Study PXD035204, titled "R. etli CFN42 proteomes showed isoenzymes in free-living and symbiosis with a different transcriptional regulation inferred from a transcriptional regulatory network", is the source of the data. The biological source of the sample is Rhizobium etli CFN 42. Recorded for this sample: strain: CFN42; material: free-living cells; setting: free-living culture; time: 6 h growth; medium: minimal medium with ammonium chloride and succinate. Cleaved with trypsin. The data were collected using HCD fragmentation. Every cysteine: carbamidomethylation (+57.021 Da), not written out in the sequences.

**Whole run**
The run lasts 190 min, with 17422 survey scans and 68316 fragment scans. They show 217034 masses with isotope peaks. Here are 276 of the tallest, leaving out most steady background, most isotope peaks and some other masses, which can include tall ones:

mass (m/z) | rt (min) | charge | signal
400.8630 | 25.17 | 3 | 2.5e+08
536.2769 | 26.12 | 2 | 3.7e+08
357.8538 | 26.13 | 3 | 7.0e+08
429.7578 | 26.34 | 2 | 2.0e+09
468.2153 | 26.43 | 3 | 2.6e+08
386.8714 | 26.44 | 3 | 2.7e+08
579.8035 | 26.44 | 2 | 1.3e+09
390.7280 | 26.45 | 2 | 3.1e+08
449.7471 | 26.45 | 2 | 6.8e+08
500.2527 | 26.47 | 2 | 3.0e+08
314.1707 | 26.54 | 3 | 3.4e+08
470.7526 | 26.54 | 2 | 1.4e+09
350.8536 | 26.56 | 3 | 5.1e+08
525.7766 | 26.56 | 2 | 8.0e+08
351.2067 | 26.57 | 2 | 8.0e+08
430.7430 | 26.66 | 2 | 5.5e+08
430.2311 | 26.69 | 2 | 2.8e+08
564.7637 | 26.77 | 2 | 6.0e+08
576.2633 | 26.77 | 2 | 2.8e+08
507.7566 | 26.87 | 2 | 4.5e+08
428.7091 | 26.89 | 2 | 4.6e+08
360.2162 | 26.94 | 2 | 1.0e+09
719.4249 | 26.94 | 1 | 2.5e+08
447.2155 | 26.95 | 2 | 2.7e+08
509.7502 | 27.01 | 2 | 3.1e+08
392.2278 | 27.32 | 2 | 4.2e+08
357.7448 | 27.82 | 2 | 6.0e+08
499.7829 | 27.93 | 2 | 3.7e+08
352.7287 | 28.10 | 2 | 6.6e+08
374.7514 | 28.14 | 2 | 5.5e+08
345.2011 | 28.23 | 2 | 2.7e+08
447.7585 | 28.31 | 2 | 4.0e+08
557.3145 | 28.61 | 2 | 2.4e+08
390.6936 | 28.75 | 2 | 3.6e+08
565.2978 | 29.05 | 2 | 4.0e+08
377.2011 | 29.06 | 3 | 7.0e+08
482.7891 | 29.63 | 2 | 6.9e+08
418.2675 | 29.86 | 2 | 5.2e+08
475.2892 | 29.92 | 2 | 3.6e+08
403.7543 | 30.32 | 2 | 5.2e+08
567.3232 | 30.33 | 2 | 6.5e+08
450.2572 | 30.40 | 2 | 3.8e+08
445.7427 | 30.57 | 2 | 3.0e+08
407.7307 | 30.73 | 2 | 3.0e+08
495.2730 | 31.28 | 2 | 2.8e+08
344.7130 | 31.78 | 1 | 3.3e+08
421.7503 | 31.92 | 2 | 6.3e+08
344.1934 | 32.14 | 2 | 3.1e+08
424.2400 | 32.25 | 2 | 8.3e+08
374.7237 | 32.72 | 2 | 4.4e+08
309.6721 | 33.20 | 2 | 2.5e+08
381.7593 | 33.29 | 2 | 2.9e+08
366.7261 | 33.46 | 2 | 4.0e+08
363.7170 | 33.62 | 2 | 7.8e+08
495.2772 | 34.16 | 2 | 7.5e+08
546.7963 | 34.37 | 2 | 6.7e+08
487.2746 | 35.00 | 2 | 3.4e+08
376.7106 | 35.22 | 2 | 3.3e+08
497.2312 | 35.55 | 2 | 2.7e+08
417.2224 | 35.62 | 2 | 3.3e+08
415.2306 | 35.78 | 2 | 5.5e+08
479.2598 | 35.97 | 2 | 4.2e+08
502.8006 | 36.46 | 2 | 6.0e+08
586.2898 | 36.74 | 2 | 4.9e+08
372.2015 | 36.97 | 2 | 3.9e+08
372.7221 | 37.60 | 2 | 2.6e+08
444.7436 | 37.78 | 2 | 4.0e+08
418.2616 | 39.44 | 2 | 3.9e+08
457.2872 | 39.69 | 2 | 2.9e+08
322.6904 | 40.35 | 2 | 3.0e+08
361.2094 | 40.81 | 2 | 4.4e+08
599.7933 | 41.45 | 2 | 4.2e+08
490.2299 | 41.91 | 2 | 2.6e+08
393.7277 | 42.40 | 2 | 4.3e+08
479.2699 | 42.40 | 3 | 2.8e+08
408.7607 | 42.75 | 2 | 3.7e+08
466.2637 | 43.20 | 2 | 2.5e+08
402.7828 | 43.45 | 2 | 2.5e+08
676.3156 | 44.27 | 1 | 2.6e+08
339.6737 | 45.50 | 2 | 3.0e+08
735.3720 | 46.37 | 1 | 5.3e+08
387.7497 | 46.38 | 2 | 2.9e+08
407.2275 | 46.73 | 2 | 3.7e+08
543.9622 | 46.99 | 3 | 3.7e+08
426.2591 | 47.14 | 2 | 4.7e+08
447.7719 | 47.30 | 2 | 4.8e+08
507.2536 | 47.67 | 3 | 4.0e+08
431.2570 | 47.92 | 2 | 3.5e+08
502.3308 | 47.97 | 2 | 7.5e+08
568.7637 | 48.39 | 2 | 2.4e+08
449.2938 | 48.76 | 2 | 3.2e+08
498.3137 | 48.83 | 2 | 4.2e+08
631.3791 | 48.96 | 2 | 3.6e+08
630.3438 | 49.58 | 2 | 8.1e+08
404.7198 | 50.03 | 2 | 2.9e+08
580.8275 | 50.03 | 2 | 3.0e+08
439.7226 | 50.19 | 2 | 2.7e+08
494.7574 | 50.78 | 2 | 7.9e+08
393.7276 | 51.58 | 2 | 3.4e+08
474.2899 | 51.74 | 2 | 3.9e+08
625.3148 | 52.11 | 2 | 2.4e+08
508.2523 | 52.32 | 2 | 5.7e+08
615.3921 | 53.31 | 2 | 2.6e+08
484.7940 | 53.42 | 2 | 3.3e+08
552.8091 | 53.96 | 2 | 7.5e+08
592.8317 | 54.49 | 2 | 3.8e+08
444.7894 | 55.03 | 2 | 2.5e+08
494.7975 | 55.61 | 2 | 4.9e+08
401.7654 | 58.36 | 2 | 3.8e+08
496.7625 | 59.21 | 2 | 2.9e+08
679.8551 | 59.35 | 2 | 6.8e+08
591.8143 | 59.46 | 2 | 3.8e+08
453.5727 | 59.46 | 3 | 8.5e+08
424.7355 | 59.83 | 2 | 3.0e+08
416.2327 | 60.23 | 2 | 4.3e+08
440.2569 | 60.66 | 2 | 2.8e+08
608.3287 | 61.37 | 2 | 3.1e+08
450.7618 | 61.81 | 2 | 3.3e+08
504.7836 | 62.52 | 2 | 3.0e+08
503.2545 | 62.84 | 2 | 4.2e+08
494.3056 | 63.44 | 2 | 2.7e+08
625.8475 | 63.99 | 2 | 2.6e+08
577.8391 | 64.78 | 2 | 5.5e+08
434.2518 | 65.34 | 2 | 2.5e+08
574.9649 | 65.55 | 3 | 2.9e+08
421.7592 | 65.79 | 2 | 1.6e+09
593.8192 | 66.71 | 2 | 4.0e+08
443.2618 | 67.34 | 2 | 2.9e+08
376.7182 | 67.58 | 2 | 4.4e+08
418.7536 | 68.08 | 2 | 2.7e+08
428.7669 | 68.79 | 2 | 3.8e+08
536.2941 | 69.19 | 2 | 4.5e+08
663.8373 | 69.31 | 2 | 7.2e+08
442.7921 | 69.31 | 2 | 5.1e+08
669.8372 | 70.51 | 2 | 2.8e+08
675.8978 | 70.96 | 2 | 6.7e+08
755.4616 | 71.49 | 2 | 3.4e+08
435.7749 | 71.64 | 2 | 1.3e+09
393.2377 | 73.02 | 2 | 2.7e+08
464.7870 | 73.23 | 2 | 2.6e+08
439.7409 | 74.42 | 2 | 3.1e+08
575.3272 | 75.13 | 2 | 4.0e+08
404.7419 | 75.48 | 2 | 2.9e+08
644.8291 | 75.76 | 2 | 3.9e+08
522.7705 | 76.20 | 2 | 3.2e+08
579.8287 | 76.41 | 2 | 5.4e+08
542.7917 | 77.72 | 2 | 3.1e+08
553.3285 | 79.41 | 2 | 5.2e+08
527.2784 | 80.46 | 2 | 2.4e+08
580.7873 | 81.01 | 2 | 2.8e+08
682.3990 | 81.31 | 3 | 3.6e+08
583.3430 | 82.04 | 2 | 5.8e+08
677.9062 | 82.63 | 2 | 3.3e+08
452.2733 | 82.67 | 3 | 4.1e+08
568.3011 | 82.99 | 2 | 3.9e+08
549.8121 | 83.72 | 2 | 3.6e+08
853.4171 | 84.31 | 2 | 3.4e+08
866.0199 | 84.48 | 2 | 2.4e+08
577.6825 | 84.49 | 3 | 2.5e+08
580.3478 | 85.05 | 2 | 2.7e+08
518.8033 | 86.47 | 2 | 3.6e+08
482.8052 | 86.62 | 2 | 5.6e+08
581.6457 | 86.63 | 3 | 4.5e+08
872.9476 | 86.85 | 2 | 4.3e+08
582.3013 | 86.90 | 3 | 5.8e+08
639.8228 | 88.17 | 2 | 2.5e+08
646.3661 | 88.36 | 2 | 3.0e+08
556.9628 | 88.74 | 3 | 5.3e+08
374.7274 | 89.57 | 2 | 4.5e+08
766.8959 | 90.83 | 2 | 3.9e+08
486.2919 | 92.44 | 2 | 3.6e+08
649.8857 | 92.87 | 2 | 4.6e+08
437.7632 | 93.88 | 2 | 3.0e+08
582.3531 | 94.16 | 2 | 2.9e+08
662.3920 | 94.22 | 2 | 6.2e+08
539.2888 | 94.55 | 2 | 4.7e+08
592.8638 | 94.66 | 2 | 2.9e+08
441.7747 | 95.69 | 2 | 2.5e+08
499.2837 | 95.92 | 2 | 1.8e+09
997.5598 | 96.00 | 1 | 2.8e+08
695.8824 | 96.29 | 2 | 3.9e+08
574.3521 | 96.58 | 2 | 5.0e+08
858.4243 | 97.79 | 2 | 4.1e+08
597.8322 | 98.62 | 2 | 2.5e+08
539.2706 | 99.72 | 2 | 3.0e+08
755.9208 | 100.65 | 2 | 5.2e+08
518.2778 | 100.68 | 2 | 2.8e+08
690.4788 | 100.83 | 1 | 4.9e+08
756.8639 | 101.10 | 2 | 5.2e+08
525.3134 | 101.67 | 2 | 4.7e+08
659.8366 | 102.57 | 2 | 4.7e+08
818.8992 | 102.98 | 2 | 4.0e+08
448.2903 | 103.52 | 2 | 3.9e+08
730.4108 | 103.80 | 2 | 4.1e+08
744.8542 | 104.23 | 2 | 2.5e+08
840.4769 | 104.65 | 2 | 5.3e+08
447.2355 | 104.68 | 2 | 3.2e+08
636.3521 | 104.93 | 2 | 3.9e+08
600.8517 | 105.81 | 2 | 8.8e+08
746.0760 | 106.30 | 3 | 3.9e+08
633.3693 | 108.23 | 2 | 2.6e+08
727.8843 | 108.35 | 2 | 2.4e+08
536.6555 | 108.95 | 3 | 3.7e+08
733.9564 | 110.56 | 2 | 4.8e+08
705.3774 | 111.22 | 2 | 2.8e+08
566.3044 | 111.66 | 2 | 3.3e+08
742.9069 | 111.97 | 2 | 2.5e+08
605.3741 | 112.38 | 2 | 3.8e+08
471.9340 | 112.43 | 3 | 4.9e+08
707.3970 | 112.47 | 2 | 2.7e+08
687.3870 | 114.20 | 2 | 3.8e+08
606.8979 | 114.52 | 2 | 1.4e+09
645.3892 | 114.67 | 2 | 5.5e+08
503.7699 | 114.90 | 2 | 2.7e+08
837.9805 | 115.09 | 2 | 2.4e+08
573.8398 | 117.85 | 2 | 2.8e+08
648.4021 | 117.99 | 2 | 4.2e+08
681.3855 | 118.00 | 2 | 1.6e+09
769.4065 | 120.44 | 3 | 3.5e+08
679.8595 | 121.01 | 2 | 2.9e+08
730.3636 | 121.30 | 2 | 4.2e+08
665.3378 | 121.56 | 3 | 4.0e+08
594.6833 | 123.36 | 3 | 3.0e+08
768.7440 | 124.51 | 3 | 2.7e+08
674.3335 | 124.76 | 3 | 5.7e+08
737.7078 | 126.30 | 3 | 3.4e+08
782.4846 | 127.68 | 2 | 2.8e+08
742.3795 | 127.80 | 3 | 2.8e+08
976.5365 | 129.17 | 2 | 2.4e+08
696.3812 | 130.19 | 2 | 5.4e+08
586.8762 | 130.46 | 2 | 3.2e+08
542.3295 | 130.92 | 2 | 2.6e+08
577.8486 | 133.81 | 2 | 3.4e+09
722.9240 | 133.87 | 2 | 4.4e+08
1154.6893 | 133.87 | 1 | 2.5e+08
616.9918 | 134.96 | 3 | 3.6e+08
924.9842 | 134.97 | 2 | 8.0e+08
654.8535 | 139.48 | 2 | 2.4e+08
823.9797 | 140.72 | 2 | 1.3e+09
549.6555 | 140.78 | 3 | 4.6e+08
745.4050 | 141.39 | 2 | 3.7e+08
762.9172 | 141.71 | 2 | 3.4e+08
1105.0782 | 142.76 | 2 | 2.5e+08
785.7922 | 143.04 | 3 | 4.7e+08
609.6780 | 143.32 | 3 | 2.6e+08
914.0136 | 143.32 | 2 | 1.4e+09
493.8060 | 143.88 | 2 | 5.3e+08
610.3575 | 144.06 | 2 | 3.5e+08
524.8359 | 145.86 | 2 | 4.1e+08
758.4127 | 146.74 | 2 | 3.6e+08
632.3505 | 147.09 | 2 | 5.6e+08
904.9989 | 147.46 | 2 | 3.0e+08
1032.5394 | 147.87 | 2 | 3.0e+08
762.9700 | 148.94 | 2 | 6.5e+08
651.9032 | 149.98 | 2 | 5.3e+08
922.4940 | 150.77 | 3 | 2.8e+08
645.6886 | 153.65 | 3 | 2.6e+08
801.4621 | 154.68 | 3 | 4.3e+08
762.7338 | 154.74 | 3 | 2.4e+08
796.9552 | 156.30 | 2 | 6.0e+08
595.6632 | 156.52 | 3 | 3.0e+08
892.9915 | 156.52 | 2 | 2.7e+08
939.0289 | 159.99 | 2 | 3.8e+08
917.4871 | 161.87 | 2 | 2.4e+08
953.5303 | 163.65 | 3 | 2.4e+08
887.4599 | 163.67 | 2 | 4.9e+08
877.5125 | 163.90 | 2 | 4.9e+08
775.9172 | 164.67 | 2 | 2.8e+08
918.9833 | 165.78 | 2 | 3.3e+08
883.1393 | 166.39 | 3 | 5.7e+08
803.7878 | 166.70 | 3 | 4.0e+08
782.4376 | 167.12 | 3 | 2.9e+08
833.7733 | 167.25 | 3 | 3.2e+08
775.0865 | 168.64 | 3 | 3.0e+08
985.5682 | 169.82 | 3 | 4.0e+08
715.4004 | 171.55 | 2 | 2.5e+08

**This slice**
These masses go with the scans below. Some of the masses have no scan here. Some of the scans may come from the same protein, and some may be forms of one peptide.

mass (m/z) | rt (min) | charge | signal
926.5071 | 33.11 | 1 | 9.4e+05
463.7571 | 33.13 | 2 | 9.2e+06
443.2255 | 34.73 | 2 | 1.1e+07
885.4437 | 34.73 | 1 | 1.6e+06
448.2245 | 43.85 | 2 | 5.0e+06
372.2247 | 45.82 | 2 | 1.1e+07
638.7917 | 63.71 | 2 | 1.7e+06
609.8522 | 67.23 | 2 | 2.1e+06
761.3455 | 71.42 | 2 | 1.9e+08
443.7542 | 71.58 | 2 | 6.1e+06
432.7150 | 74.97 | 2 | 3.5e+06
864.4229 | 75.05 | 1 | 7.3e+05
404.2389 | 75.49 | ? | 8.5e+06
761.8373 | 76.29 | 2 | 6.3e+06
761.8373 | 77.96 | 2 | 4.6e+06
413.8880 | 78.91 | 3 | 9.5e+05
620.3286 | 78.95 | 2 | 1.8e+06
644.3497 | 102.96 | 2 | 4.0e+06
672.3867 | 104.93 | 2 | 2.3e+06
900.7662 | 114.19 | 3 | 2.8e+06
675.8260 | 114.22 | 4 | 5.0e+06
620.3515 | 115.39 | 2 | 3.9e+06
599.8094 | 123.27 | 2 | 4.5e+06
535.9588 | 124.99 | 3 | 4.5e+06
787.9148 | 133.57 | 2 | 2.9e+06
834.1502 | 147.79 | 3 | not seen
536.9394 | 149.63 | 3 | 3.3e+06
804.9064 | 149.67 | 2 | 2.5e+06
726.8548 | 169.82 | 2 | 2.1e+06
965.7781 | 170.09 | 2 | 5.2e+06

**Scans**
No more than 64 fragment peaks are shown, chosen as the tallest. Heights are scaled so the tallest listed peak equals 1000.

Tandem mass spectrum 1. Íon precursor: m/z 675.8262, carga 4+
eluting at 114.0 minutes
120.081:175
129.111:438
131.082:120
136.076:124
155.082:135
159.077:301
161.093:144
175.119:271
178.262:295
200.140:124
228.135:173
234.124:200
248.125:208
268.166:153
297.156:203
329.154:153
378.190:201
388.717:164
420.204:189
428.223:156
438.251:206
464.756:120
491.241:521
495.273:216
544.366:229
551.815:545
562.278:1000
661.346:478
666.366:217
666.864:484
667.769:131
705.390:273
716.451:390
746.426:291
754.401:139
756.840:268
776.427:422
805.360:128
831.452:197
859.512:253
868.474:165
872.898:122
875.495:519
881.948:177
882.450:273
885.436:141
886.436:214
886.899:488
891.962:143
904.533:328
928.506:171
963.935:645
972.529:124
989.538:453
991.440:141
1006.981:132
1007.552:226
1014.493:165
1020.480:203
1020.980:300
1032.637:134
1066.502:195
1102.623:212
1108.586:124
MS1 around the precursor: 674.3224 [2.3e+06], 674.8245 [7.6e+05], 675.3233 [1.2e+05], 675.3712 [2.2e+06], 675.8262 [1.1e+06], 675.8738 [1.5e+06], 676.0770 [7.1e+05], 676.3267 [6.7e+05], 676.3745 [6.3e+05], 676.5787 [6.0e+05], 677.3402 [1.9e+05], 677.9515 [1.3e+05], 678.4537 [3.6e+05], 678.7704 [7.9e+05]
Rank 1: FVAHYAGNMPGHTEPYPGLVAAMNR
Match probability: 90%
Fragment annotation:
F immonium	120.081
Y immonium	136.076
y1	175.119
PGL internal	268.166
y3	420.204
y9^2	464.756
y4	491.241
y5	562.278
y6	661.346
b14^2	756.840
b15^2	805.360
y8	831.452
b16^2	886.899
y9	928.506
b18^2	963.935
b9	991.440
b19^2	1020.480
b19^2 isotope	1020.980

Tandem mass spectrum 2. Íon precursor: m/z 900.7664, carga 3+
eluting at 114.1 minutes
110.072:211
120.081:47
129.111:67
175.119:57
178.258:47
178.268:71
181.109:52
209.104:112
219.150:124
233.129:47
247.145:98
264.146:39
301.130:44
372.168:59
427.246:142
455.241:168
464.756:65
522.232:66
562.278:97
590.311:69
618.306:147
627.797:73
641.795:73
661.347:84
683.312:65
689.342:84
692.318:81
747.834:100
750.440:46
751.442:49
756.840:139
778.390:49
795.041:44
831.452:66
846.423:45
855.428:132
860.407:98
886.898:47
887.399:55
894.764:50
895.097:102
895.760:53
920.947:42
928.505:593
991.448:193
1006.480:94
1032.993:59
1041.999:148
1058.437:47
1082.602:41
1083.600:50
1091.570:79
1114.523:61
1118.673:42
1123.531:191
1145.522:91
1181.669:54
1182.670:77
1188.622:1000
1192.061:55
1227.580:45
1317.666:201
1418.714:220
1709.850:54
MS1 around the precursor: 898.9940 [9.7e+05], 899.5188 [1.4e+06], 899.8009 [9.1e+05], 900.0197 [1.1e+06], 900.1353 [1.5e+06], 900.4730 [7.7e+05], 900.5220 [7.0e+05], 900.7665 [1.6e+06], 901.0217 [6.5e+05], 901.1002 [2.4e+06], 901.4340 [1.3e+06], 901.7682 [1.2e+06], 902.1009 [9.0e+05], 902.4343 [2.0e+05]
Same neutral mass as scan 1, at another charge and at about the same time. Shared peaks include scan 1's b14^2, b16^2, y1, y5, y6, y8, y9 and y9^2.
Rank 1: FVAHYAGNMPGHTEPYPGLVAAMNR
Match probability: 99%
Fragment annotation:
H immonium	110.072
F immonium	120.081
y1	175.119
AH-CO internal	181.109
AH internal	209.104
a2	219.150
b2	247.145
HY internal	301.130
AHY internal	372.168
a4	427.246
b4	455.241
y9^2	464.756
PGHTE internal	522.232
y5	562.278
a5	590.311
b5	618.306
b12^2	641.795
y6	661.347
b13-H2O^2	683.312
b6	689.342
b13^2	692.318
b14-H2O^2	747.834
b14^2	756.840
y14^2	778.390
y22^3	795.041
y8	831.452
y16-H2O^2	846.423
y16^2	855.428
b8	860.407
b16^2	886.898
b16^2 isotope	887.399
prec-H2O^3	894.764
prec-NH3^3	895.097
y17^2	920.947
y9	928.505
b9	991.448
y19^2	1006.480
y20-H2O^2	1032.993
y20^2	1041.999
y10	1091.570
y21-H2O^2	1114.523
y21^2	1123.531
b11	1145.522
y11	1188.622
y22^2	1192.061
y23^2	1227.580
y12	1317.666
y13	1418.714
y16	1709.850

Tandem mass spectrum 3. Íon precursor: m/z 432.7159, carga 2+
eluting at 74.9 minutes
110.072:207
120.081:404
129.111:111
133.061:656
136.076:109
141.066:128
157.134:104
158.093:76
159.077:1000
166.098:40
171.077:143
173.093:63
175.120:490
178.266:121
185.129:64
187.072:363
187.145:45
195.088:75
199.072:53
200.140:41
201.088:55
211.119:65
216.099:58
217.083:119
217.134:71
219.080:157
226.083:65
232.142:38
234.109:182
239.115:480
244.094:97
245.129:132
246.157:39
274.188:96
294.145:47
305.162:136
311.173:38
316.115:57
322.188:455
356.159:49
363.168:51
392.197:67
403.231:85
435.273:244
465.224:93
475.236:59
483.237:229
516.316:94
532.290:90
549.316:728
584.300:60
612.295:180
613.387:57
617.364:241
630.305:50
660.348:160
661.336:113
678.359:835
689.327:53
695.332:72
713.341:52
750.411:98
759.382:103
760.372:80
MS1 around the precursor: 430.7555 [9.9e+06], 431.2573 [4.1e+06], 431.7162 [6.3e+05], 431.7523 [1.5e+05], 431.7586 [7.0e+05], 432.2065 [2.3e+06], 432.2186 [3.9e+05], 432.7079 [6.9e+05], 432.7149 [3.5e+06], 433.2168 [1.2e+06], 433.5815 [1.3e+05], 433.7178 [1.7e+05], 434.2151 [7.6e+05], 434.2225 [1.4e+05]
Rank 1: DAENIFR
Match probability: 99%
Fragment annotation:
F immonium	120.081
y1-NH3	158.093
a2	159.077
AE-CO internal	173.093
y1	175.120
b2	187.072
AE internal	201.088
EN-CO internal	216.099
EN-H2O internal	226.083
EN internal	244.094
y2-NH3	305.162
b3	316.115
y2	322.188
y3	435.273
y4-NH3	532.290
y4	549.316
y5-H2O	660.348
y5-NH3	661.336
y5	678.359

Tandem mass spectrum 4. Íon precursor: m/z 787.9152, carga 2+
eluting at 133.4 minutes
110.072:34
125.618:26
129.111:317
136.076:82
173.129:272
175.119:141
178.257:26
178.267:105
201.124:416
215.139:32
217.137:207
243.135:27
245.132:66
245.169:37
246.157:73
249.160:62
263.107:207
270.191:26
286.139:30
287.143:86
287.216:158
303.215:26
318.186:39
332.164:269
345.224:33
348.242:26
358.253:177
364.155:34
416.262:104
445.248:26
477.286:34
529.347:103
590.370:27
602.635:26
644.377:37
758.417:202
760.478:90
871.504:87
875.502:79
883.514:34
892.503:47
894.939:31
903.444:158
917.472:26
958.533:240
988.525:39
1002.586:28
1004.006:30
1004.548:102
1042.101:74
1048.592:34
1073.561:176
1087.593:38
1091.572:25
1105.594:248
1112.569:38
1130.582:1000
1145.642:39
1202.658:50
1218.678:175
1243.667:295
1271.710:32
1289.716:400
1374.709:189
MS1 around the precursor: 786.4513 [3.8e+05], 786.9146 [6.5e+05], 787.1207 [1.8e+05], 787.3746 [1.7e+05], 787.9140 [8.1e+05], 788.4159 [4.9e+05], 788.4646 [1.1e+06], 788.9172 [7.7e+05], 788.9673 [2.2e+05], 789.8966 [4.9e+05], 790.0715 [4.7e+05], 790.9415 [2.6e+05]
Rank 1: TVMIGDSINDIAVAR
Match probability: 99%
Fragment annotation:
a2	173.129
y1	175.119
b2	201.124
MI-CO internal	217.137
MI internal	245.132
y2	246.157
IGD internal	286.139
b3	332.164
y3	345.224
y4	416.262
b4	445.248
y5	529.347
y6	644.377
y7	758.417
y8	871.504
y9	958.533
y10	1073.561
y11-H2O	1112.569
y11	1130.582
y12	1243.667
y13	1374.709

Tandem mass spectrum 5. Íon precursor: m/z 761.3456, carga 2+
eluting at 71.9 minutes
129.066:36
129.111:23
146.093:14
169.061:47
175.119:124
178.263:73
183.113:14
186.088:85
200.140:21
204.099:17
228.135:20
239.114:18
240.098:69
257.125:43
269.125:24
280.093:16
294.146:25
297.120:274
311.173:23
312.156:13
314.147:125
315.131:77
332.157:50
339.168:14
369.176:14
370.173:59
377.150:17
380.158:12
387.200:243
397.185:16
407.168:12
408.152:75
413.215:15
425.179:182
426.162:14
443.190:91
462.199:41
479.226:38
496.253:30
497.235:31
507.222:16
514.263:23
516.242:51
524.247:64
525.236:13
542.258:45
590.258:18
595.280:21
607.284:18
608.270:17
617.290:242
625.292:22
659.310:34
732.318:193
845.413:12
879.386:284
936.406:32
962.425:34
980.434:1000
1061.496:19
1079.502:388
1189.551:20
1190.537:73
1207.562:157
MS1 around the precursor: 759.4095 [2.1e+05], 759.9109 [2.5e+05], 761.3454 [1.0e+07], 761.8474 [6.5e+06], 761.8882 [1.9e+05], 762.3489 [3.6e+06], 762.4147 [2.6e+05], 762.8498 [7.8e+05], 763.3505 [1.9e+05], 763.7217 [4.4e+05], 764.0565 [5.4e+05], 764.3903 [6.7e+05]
Rank 1: EGQQVTFDTEPDR
Match probability: 99%
Fragment annotation:
b2-H2O	169.061
y1	175.119
GQ internal	186.088
QV-CO internal	200.140
QV internal	228.135
QQ internal	257.125
b3-H2O	297.120
GQQ internal	314.147
b3	315.131
y3-NH3	370.173
y3	387.200
GQQV internal	413.215
b4-H2O	425.179
b4-NH3	426.162
b4	443.190
a5	514.263
y4	516.242
b5-H2O	524.247
b5-NH3	525.236
b5	542.258
y10-H2O^2	595.280
y5	617.290
b6-H2O	625.292
y11-H2O^2	659.310
y6	732.318
y7	879.386
y8-H2O	962.425
y8	980.434
y9-H2O	1061.496
y9	1079.502
y10-H2O	1189.551
y10-NH3	1190.537
y10	1207.562

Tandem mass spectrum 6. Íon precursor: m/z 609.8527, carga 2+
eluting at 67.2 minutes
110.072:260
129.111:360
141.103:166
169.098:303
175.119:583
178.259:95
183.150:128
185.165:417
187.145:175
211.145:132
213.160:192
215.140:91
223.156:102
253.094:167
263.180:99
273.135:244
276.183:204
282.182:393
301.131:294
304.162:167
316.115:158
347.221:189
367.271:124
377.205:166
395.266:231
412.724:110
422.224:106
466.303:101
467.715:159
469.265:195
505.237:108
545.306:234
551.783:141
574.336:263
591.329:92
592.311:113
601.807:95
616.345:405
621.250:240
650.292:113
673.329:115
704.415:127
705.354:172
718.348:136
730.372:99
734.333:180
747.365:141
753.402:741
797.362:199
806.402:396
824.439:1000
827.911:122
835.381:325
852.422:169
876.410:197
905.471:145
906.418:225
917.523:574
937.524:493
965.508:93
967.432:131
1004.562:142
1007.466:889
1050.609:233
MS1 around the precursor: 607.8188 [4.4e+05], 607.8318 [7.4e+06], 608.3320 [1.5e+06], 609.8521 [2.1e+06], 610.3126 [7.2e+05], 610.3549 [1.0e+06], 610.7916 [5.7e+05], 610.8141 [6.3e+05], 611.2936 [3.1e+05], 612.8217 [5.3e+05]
Rank 1: APIIAHAAALDR
Match probability: 99%
Fragment annotation:
H immonium	110.072
a2	141.103
b2	169.098
y1	175.119
b3	282.182
a4	367.271
y7^2	377.205
b4	395.266
y8^2	412.724
b5	466.303
y9^2	469.265
y5	545.306
y11^2	574.336
y6	616.345
y7	753.402
y8	824.439
y9	937.524
y10	1050.609
Likely interfering peptide: DAEVTSLSGGER [z=2] - y2 304.162, b3 316.115, y5 505.237, y7 705.354, y8 806.402, y9 905.471

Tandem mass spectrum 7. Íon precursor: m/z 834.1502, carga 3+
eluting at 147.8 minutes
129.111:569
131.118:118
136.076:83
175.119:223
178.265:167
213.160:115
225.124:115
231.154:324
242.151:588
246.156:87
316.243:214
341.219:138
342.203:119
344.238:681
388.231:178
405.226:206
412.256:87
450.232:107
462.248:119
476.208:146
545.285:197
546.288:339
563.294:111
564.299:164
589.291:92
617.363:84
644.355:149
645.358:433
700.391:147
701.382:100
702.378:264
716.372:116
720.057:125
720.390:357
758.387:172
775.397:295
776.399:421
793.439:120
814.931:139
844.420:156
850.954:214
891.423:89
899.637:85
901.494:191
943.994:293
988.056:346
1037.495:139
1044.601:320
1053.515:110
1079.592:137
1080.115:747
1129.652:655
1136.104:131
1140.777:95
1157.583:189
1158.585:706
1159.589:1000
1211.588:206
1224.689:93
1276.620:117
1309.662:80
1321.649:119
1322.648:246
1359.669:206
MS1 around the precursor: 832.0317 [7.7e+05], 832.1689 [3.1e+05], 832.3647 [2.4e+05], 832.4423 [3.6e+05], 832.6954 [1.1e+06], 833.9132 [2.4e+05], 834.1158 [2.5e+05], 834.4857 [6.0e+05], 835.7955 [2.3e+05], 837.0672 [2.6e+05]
Rank 1: not identified

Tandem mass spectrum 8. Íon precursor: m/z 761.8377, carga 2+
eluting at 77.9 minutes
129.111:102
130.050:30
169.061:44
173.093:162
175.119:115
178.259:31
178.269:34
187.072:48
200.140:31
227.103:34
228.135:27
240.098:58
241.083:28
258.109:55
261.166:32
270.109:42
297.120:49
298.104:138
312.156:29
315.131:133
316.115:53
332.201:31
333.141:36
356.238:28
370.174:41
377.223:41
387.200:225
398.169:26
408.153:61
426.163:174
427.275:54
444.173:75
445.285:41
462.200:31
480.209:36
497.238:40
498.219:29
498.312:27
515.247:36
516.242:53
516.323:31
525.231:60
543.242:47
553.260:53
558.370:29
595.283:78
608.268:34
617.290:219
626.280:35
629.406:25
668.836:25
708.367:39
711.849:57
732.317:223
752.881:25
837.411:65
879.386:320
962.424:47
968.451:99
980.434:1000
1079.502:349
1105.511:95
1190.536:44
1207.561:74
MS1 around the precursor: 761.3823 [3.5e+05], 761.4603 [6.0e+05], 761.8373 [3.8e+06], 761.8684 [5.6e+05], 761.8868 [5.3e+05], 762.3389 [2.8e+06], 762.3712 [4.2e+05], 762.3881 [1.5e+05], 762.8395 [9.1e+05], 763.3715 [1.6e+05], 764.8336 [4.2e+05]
Compared with scan 5, this peptide measures about 0.98 Da heavier. Shared peaks include scan 5's y3, y4, y5, y6, y7, y8, y9 and y10. Moved by the same mass: that scan's b3 to 316.115, b4 to 444.173, b5 to 543.242.
Rank 1: EGQ[Deamidated]QVTFDTEPDR
Match probability: 95%
Other candidates: EGQQ[Deamidated]VTFDTEPDR (prob. 5%)
Too few site-determining ions to place the modification firmly.
Fragment annotation, assuming the first:
b2-H2O	169.061
y1	175.119
b2	187.072
QV-CO internal	200.140
EP internal	227.103
QV internal	228.135
Q[Deamidated]Q internal	258.109
b3-H2O	298.104
GQ[Deamidated]Q internal	315.131
b3	316.115
y3-NH3	370.174
y3	387.200
b4-H2O	426.163
b4	444.173
a5	515.247
y4	516.242
b5-H2O	525.231
b5	543.242
y10-H2O^2	595.283
y5	617.290
b6-H2O	626.280
y6	732.317
y7	879.386
y8-H2O	962.424
y8	980.434
y9	1079.502
y10-NH3	1190.536
y10	1207.561

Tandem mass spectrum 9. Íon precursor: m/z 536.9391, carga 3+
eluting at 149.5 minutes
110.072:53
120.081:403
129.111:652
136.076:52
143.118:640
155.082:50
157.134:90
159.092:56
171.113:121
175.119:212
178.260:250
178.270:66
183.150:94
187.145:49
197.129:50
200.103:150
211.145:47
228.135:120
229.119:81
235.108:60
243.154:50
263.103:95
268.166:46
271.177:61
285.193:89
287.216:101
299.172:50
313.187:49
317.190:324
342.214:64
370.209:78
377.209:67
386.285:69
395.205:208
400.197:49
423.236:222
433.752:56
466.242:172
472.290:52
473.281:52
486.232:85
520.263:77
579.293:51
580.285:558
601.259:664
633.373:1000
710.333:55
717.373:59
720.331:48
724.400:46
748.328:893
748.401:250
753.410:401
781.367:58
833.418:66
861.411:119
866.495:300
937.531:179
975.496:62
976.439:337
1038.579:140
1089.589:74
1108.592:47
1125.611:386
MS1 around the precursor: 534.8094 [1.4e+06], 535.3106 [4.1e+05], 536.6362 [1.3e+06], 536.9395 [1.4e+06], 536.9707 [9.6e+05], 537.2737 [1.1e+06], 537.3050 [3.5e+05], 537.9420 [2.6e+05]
Rank 1: RVDDDFLDPLTFR
Match probability: 99%
Fragment annotation:
F immonium	120.081
y1	175.119
PL-CO internal	183.150
PL internal	211.145
LD internal	229.119
b4-NH3^2	235.108
DF internal	263.103
y5^2	317.190
y3	423.236
b4	486.232
b5	601.259
y5	633.373
a6	720.331
b6	748.328
y6	748.401
a7	833.418
b7	861.411
b8	976.439

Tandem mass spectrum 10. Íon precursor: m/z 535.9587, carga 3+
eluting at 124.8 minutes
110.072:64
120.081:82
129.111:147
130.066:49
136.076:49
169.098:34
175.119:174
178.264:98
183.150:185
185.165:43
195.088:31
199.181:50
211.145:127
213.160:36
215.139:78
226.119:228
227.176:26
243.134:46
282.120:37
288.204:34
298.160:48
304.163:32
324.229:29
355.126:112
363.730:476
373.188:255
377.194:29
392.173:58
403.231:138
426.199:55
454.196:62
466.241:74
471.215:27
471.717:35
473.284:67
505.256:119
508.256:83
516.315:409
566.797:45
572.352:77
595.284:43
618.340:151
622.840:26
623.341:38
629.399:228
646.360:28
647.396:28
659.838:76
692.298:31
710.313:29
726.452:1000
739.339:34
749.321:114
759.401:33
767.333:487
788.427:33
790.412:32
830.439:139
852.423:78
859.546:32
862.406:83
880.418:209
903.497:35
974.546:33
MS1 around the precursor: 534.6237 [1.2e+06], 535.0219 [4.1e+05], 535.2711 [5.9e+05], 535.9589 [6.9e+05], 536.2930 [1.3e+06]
Rank 1: GHSLAEDGLPLLVER
Match probability: 99%
Fragment annotation:
H immonium	110.072
y1	175.119
LP-CO internal	183.150
LV-CO internal	185.165
b2	195.088
LL-CO internal	199.181
LP internal	211.145
LV internal	213.160
LL internal	227.176
b3	282.120
y2	304.163
LPL internal	324.229
y6^2	363.730
b4-H2O	377.194
y3	403.231
b5	466.241
y4	516.315
b6	595.284
y5	629.399
b7-H2O	692.298
b7	710.313
y6	726.452
a8	739.339
b8-H2O	749.321
b8	767.333
a9	852.423
b9-H2O	862.406
b9	880.418

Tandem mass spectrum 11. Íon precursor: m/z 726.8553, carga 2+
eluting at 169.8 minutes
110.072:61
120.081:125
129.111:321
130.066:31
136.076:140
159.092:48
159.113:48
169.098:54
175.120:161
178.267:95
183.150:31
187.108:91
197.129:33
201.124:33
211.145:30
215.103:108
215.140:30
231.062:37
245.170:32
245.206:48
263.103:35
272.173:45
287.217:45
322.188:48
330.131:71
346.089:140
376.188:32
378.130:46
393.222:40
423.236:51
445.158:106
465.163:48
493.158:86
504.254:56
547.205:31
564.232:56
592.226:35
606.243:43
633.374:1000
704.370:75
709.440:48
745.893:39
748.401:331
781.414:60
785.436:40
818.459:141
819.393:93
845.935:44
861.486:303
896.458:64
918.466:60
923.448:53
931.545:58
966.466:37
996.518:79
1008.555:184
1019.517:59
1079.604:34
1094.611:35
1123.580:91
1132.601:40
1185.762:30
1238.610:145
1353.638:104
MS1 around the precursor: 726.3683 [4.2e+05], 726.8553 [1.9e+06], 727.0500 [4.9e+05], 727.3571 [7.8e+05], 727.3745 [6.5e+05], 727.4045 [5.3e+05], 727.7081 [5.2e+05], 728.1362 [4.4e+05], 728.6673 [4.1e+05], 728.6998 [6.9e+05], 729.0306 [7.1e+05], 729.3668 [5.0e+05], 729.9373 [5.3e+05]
Compared with scan 9, this peptide measures about 156.10 Da lighter. The peaks in common include that scan's y1, y3, y5 and y6. Moved by the same mass: that scan's b4 to 330.131 (b3 here), b5 to 445.158 (b4 here), b6 to 592.226 (b5 here).
Rank 1: VDDDFLDPLTFR
Match probability: 99%
Fragment annotation:
F immonium	120.081
y1	175.120
PL-CO internal	183.150
a2	187.108
LT-H2O internal	197.129
PL internal	211.145
b2	215.103
LT internal	215.140
DD internal	231.062
DF internal	263.103
y2	322.188
b3	330.131
DDD internal	346.089
DFL internal	376.188
DDF internal	378.130
y3	423.236
b4	445.158
DDDF internal	493.158
a5	564.232
b5	592.226
y5	633.374
y6	748.401
y7	861.486
y8	1008.555
y9	1123.580
y10	1238.610
y11	1353.638

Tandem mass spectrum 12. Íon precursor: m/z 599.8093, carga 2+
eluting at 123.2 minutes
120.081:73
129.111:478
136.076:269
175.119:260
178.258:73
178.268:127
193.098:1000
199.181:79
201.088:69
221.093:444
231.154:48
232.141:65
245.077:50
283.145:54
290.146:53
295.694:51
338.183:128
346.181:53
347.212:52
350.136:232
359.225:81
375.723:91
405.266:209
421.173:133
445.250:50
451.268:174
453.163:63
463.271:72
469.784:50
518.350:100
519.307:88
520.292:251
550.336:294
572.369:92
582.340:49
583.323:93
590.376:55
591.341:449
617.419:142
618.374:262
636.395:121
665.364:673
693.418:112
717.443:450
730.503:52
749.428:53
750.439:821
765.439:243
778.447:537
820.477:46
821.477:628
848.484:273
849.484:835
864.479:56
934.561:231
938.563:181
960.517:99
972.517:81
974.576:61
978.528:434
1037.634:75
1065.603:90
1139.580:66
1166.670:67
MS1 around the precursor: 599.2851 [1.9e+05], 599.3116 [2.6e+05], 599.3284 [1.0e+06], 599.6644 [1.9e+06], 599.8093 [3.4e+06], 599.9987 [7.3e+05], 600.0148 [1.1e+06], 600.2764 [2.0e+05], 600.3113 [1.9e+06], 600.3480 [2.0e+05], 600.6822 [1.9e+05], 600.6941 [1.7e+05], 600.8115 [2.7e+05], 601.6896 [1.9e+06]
Rank 1: GYEAIDVLYR
Match probability: 99%
Fragment annotation:
Y immonium	136.076
y1	175.119
a2	193.098
EA internal	201.088
b2	221.093
y2	338.183
b3	350.136
b4	421.173
y3	451.268
y4	550.336
y5	665.364
y6	778.447
y7	849.484
y8-H2O	960.517
y8	978.528

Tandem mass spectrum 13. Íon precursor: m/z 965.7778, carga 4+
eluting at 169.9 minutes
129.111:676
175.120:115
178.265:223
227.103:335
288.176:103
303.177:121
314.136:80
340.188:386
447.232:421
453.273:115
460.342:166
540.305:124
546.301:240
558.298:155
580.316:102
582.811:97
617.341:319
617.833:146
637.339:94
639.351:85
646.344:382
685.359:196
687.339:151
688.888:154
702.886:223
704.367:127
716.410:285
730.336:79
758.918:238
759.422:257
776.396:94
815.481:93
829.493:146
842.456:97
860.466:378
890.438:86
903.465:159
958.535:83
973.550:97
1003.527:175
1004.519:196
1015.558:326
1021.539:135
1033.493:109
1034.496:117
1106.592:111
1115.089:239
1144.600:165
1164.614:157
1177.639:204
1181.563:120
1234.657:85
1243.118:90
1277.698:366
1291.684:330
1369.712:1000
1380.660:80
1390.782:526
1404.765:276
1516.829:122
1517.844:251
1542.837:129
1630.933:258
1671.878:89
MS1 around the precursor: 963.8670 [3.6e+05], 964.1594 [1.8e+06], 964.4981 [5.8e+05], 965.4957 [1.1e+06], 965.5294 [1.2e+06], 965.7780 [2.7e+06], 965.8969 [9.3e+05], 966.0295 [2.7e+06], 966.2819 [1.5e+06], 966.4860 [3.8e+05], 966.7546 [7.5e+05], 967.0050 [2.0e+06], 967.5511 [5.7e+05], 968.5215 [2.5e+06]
Rank 1: no confident match

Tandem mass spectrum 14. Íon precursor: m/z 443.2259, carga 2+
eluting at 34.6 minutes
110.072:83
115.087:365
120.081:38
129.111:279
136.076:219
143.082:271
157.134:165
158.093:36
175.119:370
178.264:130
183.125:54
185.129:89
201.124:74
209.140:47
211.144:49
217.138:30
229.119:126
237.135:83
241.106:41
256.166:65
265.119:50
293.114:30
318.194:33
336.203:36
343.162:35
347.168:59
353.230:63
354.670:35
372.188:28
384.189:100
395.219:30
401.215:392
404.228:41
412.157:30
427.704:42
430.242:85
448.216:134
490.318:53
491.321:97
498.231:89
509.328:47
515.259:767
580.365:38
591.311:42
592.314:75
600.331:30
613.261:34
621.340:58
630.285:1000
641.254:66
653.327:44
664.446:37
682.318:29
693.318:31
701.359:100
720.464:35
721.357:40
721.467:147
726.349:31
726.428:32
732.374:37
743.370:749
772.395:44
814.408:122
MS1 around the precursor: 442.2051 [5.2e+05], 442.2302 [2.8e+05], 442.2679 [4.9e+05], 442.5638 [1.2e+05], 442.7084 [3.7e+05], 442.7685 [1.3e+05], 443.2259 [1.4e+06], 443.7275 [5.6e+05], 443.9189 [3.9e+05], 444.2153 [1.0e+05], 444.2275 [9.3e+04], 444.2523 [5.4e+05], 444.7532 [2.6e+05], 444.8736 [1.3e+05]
Rank 1: AALDNPER
Match probability: 99%
Fragment annotation:
a2	115.087
b2	143.082
AL-CO internal	157.134
y1-NH3	158.093
y1	175.119
AL internal	185.129
LD-CO internal	201.124
LD internal	229.119
b3	256.166
LDN internal	343.162
y6^2	372.188
y3-NH3	384.189
y3	401.215
y4-NH3	498.231
y4	515.259
y5-NH3	613.261
y5	630.285
b7-H2O	693.318
y6-NH3	726.349
y6	743.370
y7	814.408

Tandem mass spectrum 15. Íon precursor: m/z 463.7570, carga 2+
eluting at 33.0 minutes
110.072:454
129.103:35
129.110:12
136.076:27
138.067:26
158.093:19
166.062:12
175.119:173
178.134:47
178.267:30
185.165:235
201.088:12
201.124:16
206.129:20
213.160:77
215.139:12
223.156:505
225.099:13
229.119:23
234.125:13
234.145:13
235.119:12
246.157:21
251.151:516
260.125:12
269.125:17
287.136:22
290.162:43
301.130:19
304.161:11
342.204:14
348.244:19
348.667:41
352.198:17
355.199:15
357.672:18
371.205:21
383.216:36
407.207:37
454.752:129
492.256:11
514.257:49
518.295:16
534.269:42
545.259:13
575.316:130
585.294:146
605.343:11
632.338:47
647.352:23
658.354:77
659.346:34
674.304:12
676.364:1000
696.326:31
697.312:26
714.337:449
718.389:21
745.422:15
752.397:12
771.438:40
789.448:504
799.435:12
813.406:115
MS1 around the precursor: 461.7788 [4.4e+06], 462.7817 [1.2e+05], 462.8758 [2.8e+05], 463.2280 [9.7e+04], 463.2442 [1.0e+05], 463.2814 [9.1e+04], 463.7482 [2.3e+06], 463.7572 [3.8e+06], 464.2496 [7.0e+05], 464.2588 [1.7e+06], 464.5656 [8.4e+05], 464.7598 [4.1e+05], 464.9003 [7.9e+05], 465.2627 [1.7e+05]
Rank 1: HLTGTIER
Match probability: 99%
Fragment annotation:
H immonium	110.072
y1-NH3	158.093
y1	175.119
LT internal	215.139
a2	223.156
b2	251.151
TGT internal	260.125
y2-NH3	287.136
y2	304.161
b3	352.198
prec-H2O^2	454.752
b5-H2O	492.256
y4	518.295
y5	575.316
b6-H2O	605.343
y6-H2O	658.354
y6	676.364
b7	752.397
y7-H2O	771.438
y7	789.448

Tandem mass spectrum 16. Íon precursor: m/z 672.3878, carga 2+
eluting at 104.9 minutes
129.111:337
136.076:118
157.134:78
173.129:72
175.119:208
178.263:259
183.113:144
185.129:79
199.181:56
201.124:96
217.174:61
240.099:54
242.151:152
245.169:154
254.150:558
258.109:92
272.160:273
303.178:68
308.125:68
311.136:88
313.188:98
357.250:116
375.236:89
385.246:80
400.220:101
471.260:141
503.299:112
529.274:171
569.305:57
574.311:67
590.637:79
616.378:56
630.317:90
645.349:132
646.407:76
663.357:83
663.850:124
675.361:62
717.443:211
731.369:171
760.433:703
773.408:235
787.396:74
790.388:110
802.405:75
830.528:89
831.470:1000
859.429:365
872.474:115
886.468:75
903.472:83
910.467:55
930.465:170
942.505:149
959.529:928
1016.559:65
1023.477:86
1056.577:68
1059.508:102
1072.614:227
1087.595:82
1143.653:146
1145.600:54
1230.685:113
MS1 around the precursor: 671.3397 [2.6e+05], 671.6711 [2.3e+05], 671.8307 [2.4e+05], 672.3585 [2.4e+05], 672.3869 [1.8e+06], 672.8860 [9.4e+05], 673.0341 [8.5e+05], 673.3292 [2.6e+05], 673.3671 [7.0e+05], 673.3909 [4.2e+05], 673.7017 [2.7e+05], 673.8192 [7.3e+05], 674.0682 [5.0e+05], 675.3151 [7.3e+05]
Rank 1: ISALQASGIQSLR
Match probability: 99%
Fragment annotation:
AL-CO internal	157.134
a2	173.129
y1	175.119
b2-H2O	183.113
AL internal	185.129
b2	201.124
LQ internal	242.151
b3-H2O	254.150
b3	272.160
ALQ internal	313.188
a4	357.250
y3	375.236
b4	385.246
SALQ internal	400.220
y9-H2O^2	471.260
y4	503.299
y5	616.378
y7	760.433
y8	831.470
y9-NH3	942.505
y9	959.529
b11	1056.577
y10	1072.614
y11	1143.653
y12	1230.685

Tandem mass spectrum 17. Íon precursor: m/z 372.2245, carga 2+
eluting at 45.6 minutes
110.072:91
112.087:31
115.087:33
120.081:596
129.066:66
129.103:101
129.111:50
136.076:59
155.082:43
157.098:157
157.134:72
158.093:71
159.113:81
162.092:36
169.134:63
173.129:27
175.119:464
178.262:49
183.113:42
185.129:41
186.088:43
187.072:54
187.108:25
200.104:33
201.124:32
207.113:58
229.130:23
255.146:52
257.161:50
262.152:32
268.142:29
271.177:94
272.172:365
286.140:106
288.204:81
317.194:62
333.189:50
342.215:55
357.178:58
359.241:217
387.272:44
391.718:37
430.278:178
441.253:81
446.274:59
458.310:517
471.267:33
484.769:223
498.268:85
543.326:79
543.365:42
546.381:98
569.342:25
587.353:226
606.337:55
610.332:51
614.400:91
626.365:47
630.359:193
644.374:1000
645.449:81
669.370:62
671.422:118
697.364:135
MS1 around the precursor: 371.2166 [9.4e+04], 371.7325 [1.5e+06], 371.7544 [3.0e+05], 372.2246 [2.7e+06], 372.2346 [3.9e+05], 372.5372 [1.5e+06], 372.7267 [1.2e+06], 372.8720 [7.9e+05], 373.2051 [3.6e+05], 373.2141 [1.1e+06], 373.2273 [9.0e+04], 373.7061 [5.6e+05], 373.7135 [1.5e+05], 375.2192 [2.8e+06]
Rank 1: VGEVAIR
Match probability: 90%
Fragment annotation:
R-NH3 immonium	112.087
a2	129.103
b2	157.098
AI-CO internal	157.134
y1-NH3	158.093
y1	175.119
AI internal	185.129
GE internal	187.072
y2-NH3	271.177
b3	286.140
y2	288.204
y3-NH3	342.215
GEVA internal	357.178
y3	359.241
y4	458.310
y5-H2O	569.342
y5	587.353
y6-H2O	626.365
y6	644.374

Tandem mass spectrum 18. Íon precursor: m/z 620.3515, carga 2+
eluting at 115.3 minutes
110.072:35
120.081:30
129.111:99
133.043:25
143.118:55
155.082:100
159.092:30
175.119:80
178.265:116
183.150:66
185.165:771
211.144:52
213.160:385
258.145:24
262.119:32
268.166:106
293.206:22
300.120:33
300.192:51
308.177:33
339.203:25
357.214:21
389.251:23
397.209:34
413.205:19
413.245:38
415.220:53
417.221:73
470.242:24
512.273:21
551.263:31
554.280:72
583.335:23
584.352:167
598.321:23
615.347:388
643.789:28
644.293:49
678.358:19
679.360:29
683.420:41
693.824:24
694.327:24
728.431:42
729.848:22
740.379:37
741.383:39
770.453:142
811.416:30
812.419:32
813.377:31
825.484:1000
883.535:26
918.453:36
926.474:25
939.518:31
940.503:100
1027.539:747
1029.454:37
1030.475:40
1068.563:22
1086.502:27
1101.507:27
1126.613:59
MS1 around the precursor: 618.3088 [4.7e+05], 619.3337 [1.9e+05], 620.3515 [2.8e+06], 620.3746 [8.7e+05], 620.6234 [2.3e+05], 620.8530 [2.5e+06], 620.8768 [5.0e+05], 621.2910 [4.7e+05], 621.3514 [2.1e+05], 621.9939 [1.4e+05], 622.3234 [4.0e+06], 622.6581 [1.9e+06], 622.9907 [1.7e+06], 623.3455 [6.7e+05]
Rank 1: IVSDPIPELTR
Match probability: 99%
Fragment annotation:
y1	175.119
PI-CO internal	183.150
a2	185.165
PI internal	211.144
b2	213.160
SDP internal	300.120
b3	300.192
y5^2	308.177
y3	389.251
b4-H2O	397.209
SDPI internal	413.205
y7^2	413.245
b4	415.220
b5	512.273
y5-NH3	598.321
y5	615.347
y6	728.431
y7	825.484
y8	940.503
y9	1027.539
y10	1126.613

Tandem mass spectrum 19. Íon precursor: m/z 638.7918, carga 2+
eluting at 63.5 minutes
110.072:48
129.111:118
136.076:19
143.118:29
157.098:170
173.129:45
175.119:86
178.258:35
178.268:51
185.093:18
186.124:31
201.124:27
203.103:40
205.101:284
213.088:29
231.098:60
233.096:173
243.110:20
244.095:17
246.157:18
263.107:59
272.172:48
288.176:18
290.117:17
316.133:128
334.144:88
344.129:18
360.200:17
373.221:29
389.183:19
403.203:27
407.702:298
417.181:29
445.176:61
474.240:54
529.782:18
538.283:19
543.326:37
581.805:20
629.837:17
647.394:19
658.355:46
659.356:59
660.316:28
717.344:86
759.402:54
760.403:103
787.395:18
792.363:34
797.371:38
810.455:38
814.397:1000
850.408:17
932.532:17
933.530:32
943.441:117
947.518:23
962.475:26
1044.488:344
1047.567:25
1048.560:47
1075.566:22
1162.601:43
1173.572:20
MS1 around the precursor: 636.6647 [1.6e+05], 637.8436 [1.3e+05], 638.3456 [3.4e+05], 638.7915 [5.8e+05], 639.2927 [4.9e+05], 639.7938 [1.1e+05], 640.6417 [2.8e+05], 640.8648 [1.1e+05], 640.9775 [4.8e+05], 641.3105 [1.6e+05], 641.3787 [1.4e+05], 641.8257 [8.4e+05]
Rank 1: TMTEPGWNNAR
Match probability: 99%
Fragment annotation:
y1	175.119
TE-CO internal	203.103
a2	205.101
TE-H2O internal	213.088
TE internal	231.098
b2	233.096
y2	246.157
b3-H2O	316.133
b3	334.144
y3	360.200
y7^2	407.702
b4-H2O	445.176
y4	474.240
y5	660.316
y6	717.344
y7-NH3	797.371
y7	814.397
y8	943.441
y9	1044.488

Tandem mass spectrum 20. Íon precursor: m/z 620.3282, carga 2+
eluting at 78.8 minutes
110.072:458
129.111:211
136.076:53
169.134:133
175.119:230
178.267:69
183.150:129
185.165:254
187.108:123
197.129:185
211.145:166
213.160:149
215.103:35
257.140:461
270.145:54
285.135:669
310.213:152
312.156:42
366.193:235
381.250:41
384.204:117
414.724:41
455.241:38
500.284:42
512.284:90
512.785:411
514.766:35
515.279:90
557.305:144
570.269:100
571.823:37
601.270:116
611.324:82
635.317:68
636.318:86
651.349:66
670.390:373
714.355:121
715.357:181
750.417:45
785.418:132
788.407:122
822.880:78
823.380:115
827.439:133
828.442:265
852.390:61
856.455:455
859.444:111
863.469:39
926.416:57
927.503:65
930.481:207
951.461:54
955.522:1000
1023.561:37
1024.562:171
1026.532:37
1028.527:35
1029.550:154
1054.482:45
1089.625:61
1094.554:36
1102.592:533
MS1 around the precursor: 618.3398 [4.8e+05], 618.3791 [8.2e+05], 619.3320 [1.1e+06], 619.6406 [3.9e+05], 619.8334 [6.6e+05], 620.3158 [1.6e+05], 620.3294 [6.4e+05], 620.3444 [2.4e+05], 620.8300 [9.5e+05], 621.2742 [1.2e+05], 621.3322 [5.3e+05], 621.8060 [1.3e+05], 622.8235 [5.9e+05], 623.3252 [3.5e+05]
Rank 1: HFVADIGPVER
Match probability: 99%
Fragment annotation:
H immonium	110.072
PV-CO internal	169.134
y1	175.119
PV internal	197.129
a2	257.140
b2	285.135
b3-H2O	366.193
b3	384.204
b4	455.241
y4	500.284
y5	557.305
b5	570.269
prec-H2O^2	611.324
y6	670.390
y7	785.418
y8	856.455
y9	955.522
y10	1102.592
Likely interfering peptide: DVPVILSSHDR [z=2] - b2 215.103, b3 312.156, y5 601.270, y6 714.355, y7 827.439, y9 1023.561

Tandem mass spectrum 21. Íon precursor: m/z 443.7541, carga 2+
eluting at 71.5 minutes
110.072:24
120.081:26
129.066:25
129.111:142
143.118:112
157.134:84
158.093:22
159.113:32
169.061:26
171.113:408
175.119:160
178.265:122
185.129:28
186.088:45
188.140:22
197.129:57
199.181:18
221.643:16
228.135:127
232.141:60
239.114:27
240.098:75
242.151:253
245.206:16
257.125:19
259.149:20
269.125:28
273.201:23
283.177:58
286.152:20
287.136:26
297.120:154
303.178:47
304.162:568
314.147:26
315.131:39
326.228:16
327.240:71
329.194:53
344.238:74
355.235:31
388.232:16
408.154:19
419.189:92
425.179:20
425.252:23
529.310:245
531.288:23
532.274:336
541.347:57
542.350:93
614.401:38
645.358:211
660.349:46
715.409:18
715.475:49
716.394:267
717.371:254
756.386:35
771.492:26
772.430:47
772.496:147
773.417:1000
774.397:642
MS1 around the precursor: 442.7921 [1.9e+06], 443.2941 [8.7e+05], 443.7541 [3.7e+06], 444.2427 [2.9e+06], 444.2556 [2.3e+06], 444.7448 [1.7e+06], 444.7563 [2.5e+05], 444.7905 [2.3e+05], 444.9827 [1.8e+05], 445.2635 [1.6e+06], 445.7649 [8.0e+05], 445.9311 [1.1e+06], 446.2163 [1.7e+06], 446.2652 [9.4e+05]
Rank 1: AGLIDEIR
Match probability: 35%
Fragment annotation:
b2	129.066
y1-NH3	158.093
y1	175.119
b3	242.151
a4	327.240
b4	355.235
y4	532.274
y5	645.358
Likely interfering peptide: LGGMSPLGR [z=2] - b2 171.113, b3 228.135, y2 232.141, y5 529.310, y6 660.349, y7 717.371, y8 774.397

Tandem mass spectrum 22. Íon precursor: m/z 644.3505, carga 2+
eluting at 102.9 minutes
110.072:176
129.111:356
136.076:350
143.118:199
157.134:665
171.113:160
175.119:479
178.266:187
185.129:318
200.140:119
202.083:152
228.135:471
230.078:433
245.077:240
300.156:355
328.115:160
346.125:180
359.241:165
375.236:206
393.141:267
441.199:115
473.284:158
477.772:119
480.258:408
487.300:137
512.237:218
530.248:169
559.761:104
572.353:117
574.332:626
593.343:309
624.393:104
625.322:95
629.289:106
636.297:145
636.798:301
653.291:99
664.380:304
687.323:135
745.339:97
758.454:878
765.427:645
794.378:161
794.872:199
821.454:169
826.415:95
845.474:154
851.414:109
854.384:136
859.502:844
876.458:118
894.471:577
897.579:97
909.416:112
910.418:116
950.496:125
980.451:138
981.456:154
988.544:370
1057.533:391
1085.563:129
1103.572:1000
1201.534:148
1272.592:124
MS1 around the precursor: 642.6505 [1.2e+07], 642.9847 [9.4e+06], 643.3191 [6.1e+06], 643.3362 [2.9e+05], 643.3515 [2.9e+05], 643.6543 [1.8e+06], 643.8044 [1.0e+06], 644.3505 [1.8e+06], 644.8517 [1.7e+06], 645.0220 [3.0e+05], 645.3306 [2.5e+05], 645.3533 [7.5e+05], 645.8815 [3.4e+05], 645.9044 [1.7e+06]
Rank 1: ALDETIASQALR
Match probability: 99%
Fragment annotation:
a2	157.134
y1	175.119
b2	185.129
b3	300.156
DET-H2O internal	328.115
DET internal	346.125
y3	359.241
y4	487.300
b5-H2O	512.237
b5	530.248
y5	574.332
b6-H2O	625.322
y7	758.454
y8	859.502
y9	988.544
y10-H2O	1085.563
y10	1103.572
Likely interfering peptide: NDYETAIGTFR [z=2] - b2 230.078, b3 393.141, y4 480.258, y5 593.343, y6 664.380, y7 765.427, y8 894.471, y9 1057.533

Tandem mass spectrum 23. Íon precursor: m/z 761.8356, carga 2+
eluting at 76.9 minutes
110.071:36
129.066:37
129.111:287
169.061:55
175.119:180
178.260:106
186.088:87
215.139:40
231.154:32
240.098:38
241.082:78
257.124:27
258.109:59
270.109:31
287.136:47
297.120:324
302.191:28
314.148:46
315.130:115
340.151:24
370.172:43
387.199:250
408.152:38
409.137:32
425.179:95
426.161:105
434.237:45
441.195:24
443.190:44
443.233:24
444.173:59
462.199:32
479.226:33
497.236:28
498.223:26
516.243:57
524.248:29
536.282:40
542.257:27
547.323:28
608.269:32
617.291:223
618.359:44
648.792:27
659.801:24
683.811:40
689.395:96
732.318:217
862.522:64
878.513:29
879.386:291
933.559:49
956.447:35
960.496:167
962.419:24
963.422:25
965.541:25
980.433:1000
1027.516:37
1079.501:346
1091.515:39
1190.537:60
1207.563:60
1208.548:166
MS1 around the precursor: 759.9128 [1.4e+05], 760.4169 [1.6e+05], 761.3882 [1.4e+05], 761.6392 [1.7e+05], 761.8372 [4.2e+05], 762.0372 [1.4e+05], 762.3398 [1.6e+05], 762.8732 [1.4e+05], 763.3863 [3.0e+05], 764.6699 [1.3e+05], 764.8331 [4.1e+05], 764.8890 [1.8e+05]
Rank 1: EGQQVTFDTEPDR as its M+1 isotope
Match probability: 90%
Fragment annotation:
b2-H2O	169.061
y1	175.119
GQ internal	186.088
QQ internal	257.124
a3	287.136
b3-H2O	297.120
GQQ internal	314.148
b3	315.130
y3-NH3	370.172
y3	387.199
b4-H2O	425.179
b4-NH3	426.161
b4	443.190
y4	516.243
b5-H2O	524.248
b5	542.257
y5	617.291
y11-NH3^2	659.801
y6	732.318
y7	879.386
y8-H2O	962.419
y8-H2O isotope	963.422
y8	980.433
y9	1079.501
y10-NH3	1190.537
y10	1207.563

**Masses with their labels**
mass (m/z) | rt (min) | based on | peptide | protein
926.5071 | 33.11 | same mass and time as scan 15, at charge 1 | HLTGTIER | gph2
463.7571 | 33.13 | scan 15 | HLTGTIER | gph2
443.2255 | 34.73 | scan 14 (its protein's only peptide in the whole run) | AALDNPER | Probable tRNA/rRNA methyltransferase protein (Q2K9N3) (rests on one peptide)
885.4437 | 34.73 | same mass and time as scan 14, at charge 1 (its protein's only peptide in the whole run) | AALDNPER | Probable tRNA/rRNA methyltransferase protein (Q2K9N3) (rests on one peptide)
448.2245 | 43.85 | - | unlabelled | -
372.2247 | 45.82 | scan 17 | VGEVAIR | -
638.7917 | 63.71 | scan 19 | TMTEPGWNNAR | Pyrimidine reductase protein (Dihydrofolate reductase family) (Q2KCR6)
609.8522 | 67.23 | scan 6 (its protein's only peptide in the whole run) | APIIAHAAALDR | Beta-lactamase-like domain protein (Q2JZ17) (rests on one peptide)
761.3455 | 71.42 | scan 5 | EGQQVTFDTEPDR | cspA4
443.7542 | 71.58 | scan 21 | AGLIDEIR (only a guess) | Pyrimidine reductase protein (Dihydrofolate reductase family) (Q2KCR6), if the peptide is right
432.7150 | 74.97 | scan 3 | DAENIFR | Hypothetical conserved protein (Q2K5G4)
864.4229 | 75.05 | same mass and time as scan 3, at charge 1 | DAENIFR | Hypothetical conserved protein (Q2K5G4)
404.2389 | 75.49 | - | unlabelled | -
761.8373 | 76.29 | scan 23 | EGQQVTFDTEPDR as its M+1 isotope | cspA4
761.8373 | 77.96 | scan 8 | EGQ[Deamidated]QVTFDTEPDR (site uncertain) | cspA4
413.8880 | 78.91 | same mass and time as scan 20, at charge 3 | HFVADIGPVER | Globin-like protein (Q2K563)
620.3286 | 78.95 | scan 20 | HFVADIGPVER | Globin-like protein (Q2K563)
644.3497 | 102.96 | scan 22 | ALDETIASQALR | Globin-like protein (Q2K563)
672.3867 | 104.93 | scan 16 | ISALQASGIQSLR | cspA4
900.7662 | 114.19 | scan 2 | FVAHYAGNMPGHTEPYPGLVAAMNR | gph2
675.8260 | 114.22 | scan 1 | FVAHYAGNMPGHTEPYPGLVAAMNR | gph2
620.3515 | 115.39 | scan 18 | IVSDPIPELTR | Pyrimidine reductase protein (Dihydrofolate reductase family) (Q2KCR6)
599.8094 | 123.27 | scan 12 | GYEAIDVLYR | Hypothetical conserved protein (Q2K5G4)
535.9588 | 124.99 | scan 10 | GHSLAEDGLPLLVER | gph2
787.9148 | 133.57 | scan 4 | TVMIGDSINDIAVAR | gph2
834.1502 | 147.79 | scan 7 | unlabelled | -
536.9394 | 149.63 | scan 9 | RVDDDFLDPLTFR | Hypothetical conserved protein (Q2K5G4)
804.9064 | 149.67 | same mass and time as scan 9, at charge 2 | RVDDDFLDPLTFR | Hypothetical conserved protein (Q2K5G4)
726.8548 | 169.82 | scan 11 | VDDDFLDPLTFR | Hypothetical conserved protein (Q2K5G4)
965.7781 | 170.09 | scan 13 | unlabelled | -

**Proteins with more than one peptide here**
- Scans 1, 2, 4, 10 and 15: 4 peptides of Phosphoglycolate phosphatase (gph2, Q2K7M5). These scans cover residues 65-104, 154-161 and 169-183 of its 234 residues.
- Scans 3, 9, 11 and 12: 4 peptides of Hypothetical conserved protein (RHE_CH03156, Q2K5G4). These scans cover residues 33-39 and 256-278 of its 464 residues.
- Scans 5, 8, 16 and 23: 2 peptides of Cold shock protein (cspA4, Q2K744). These scans cover residues 32-57 of its 70 residues.
- Scans 18 and 19: 2 peptides of Pyrimidine reductase protein (Dihydrofolate reductase family) (RHE_CH00552, Q2KCR6). These scans cover residues 87-108 of its 185 residues. Scan 21 may belong here too.
- Scans 20 and 22: 2 peptides of Globin-like protein (RHE_CH03259, Q2K563). These scans cover residues 80-90 and 100-111 of its 135 residues.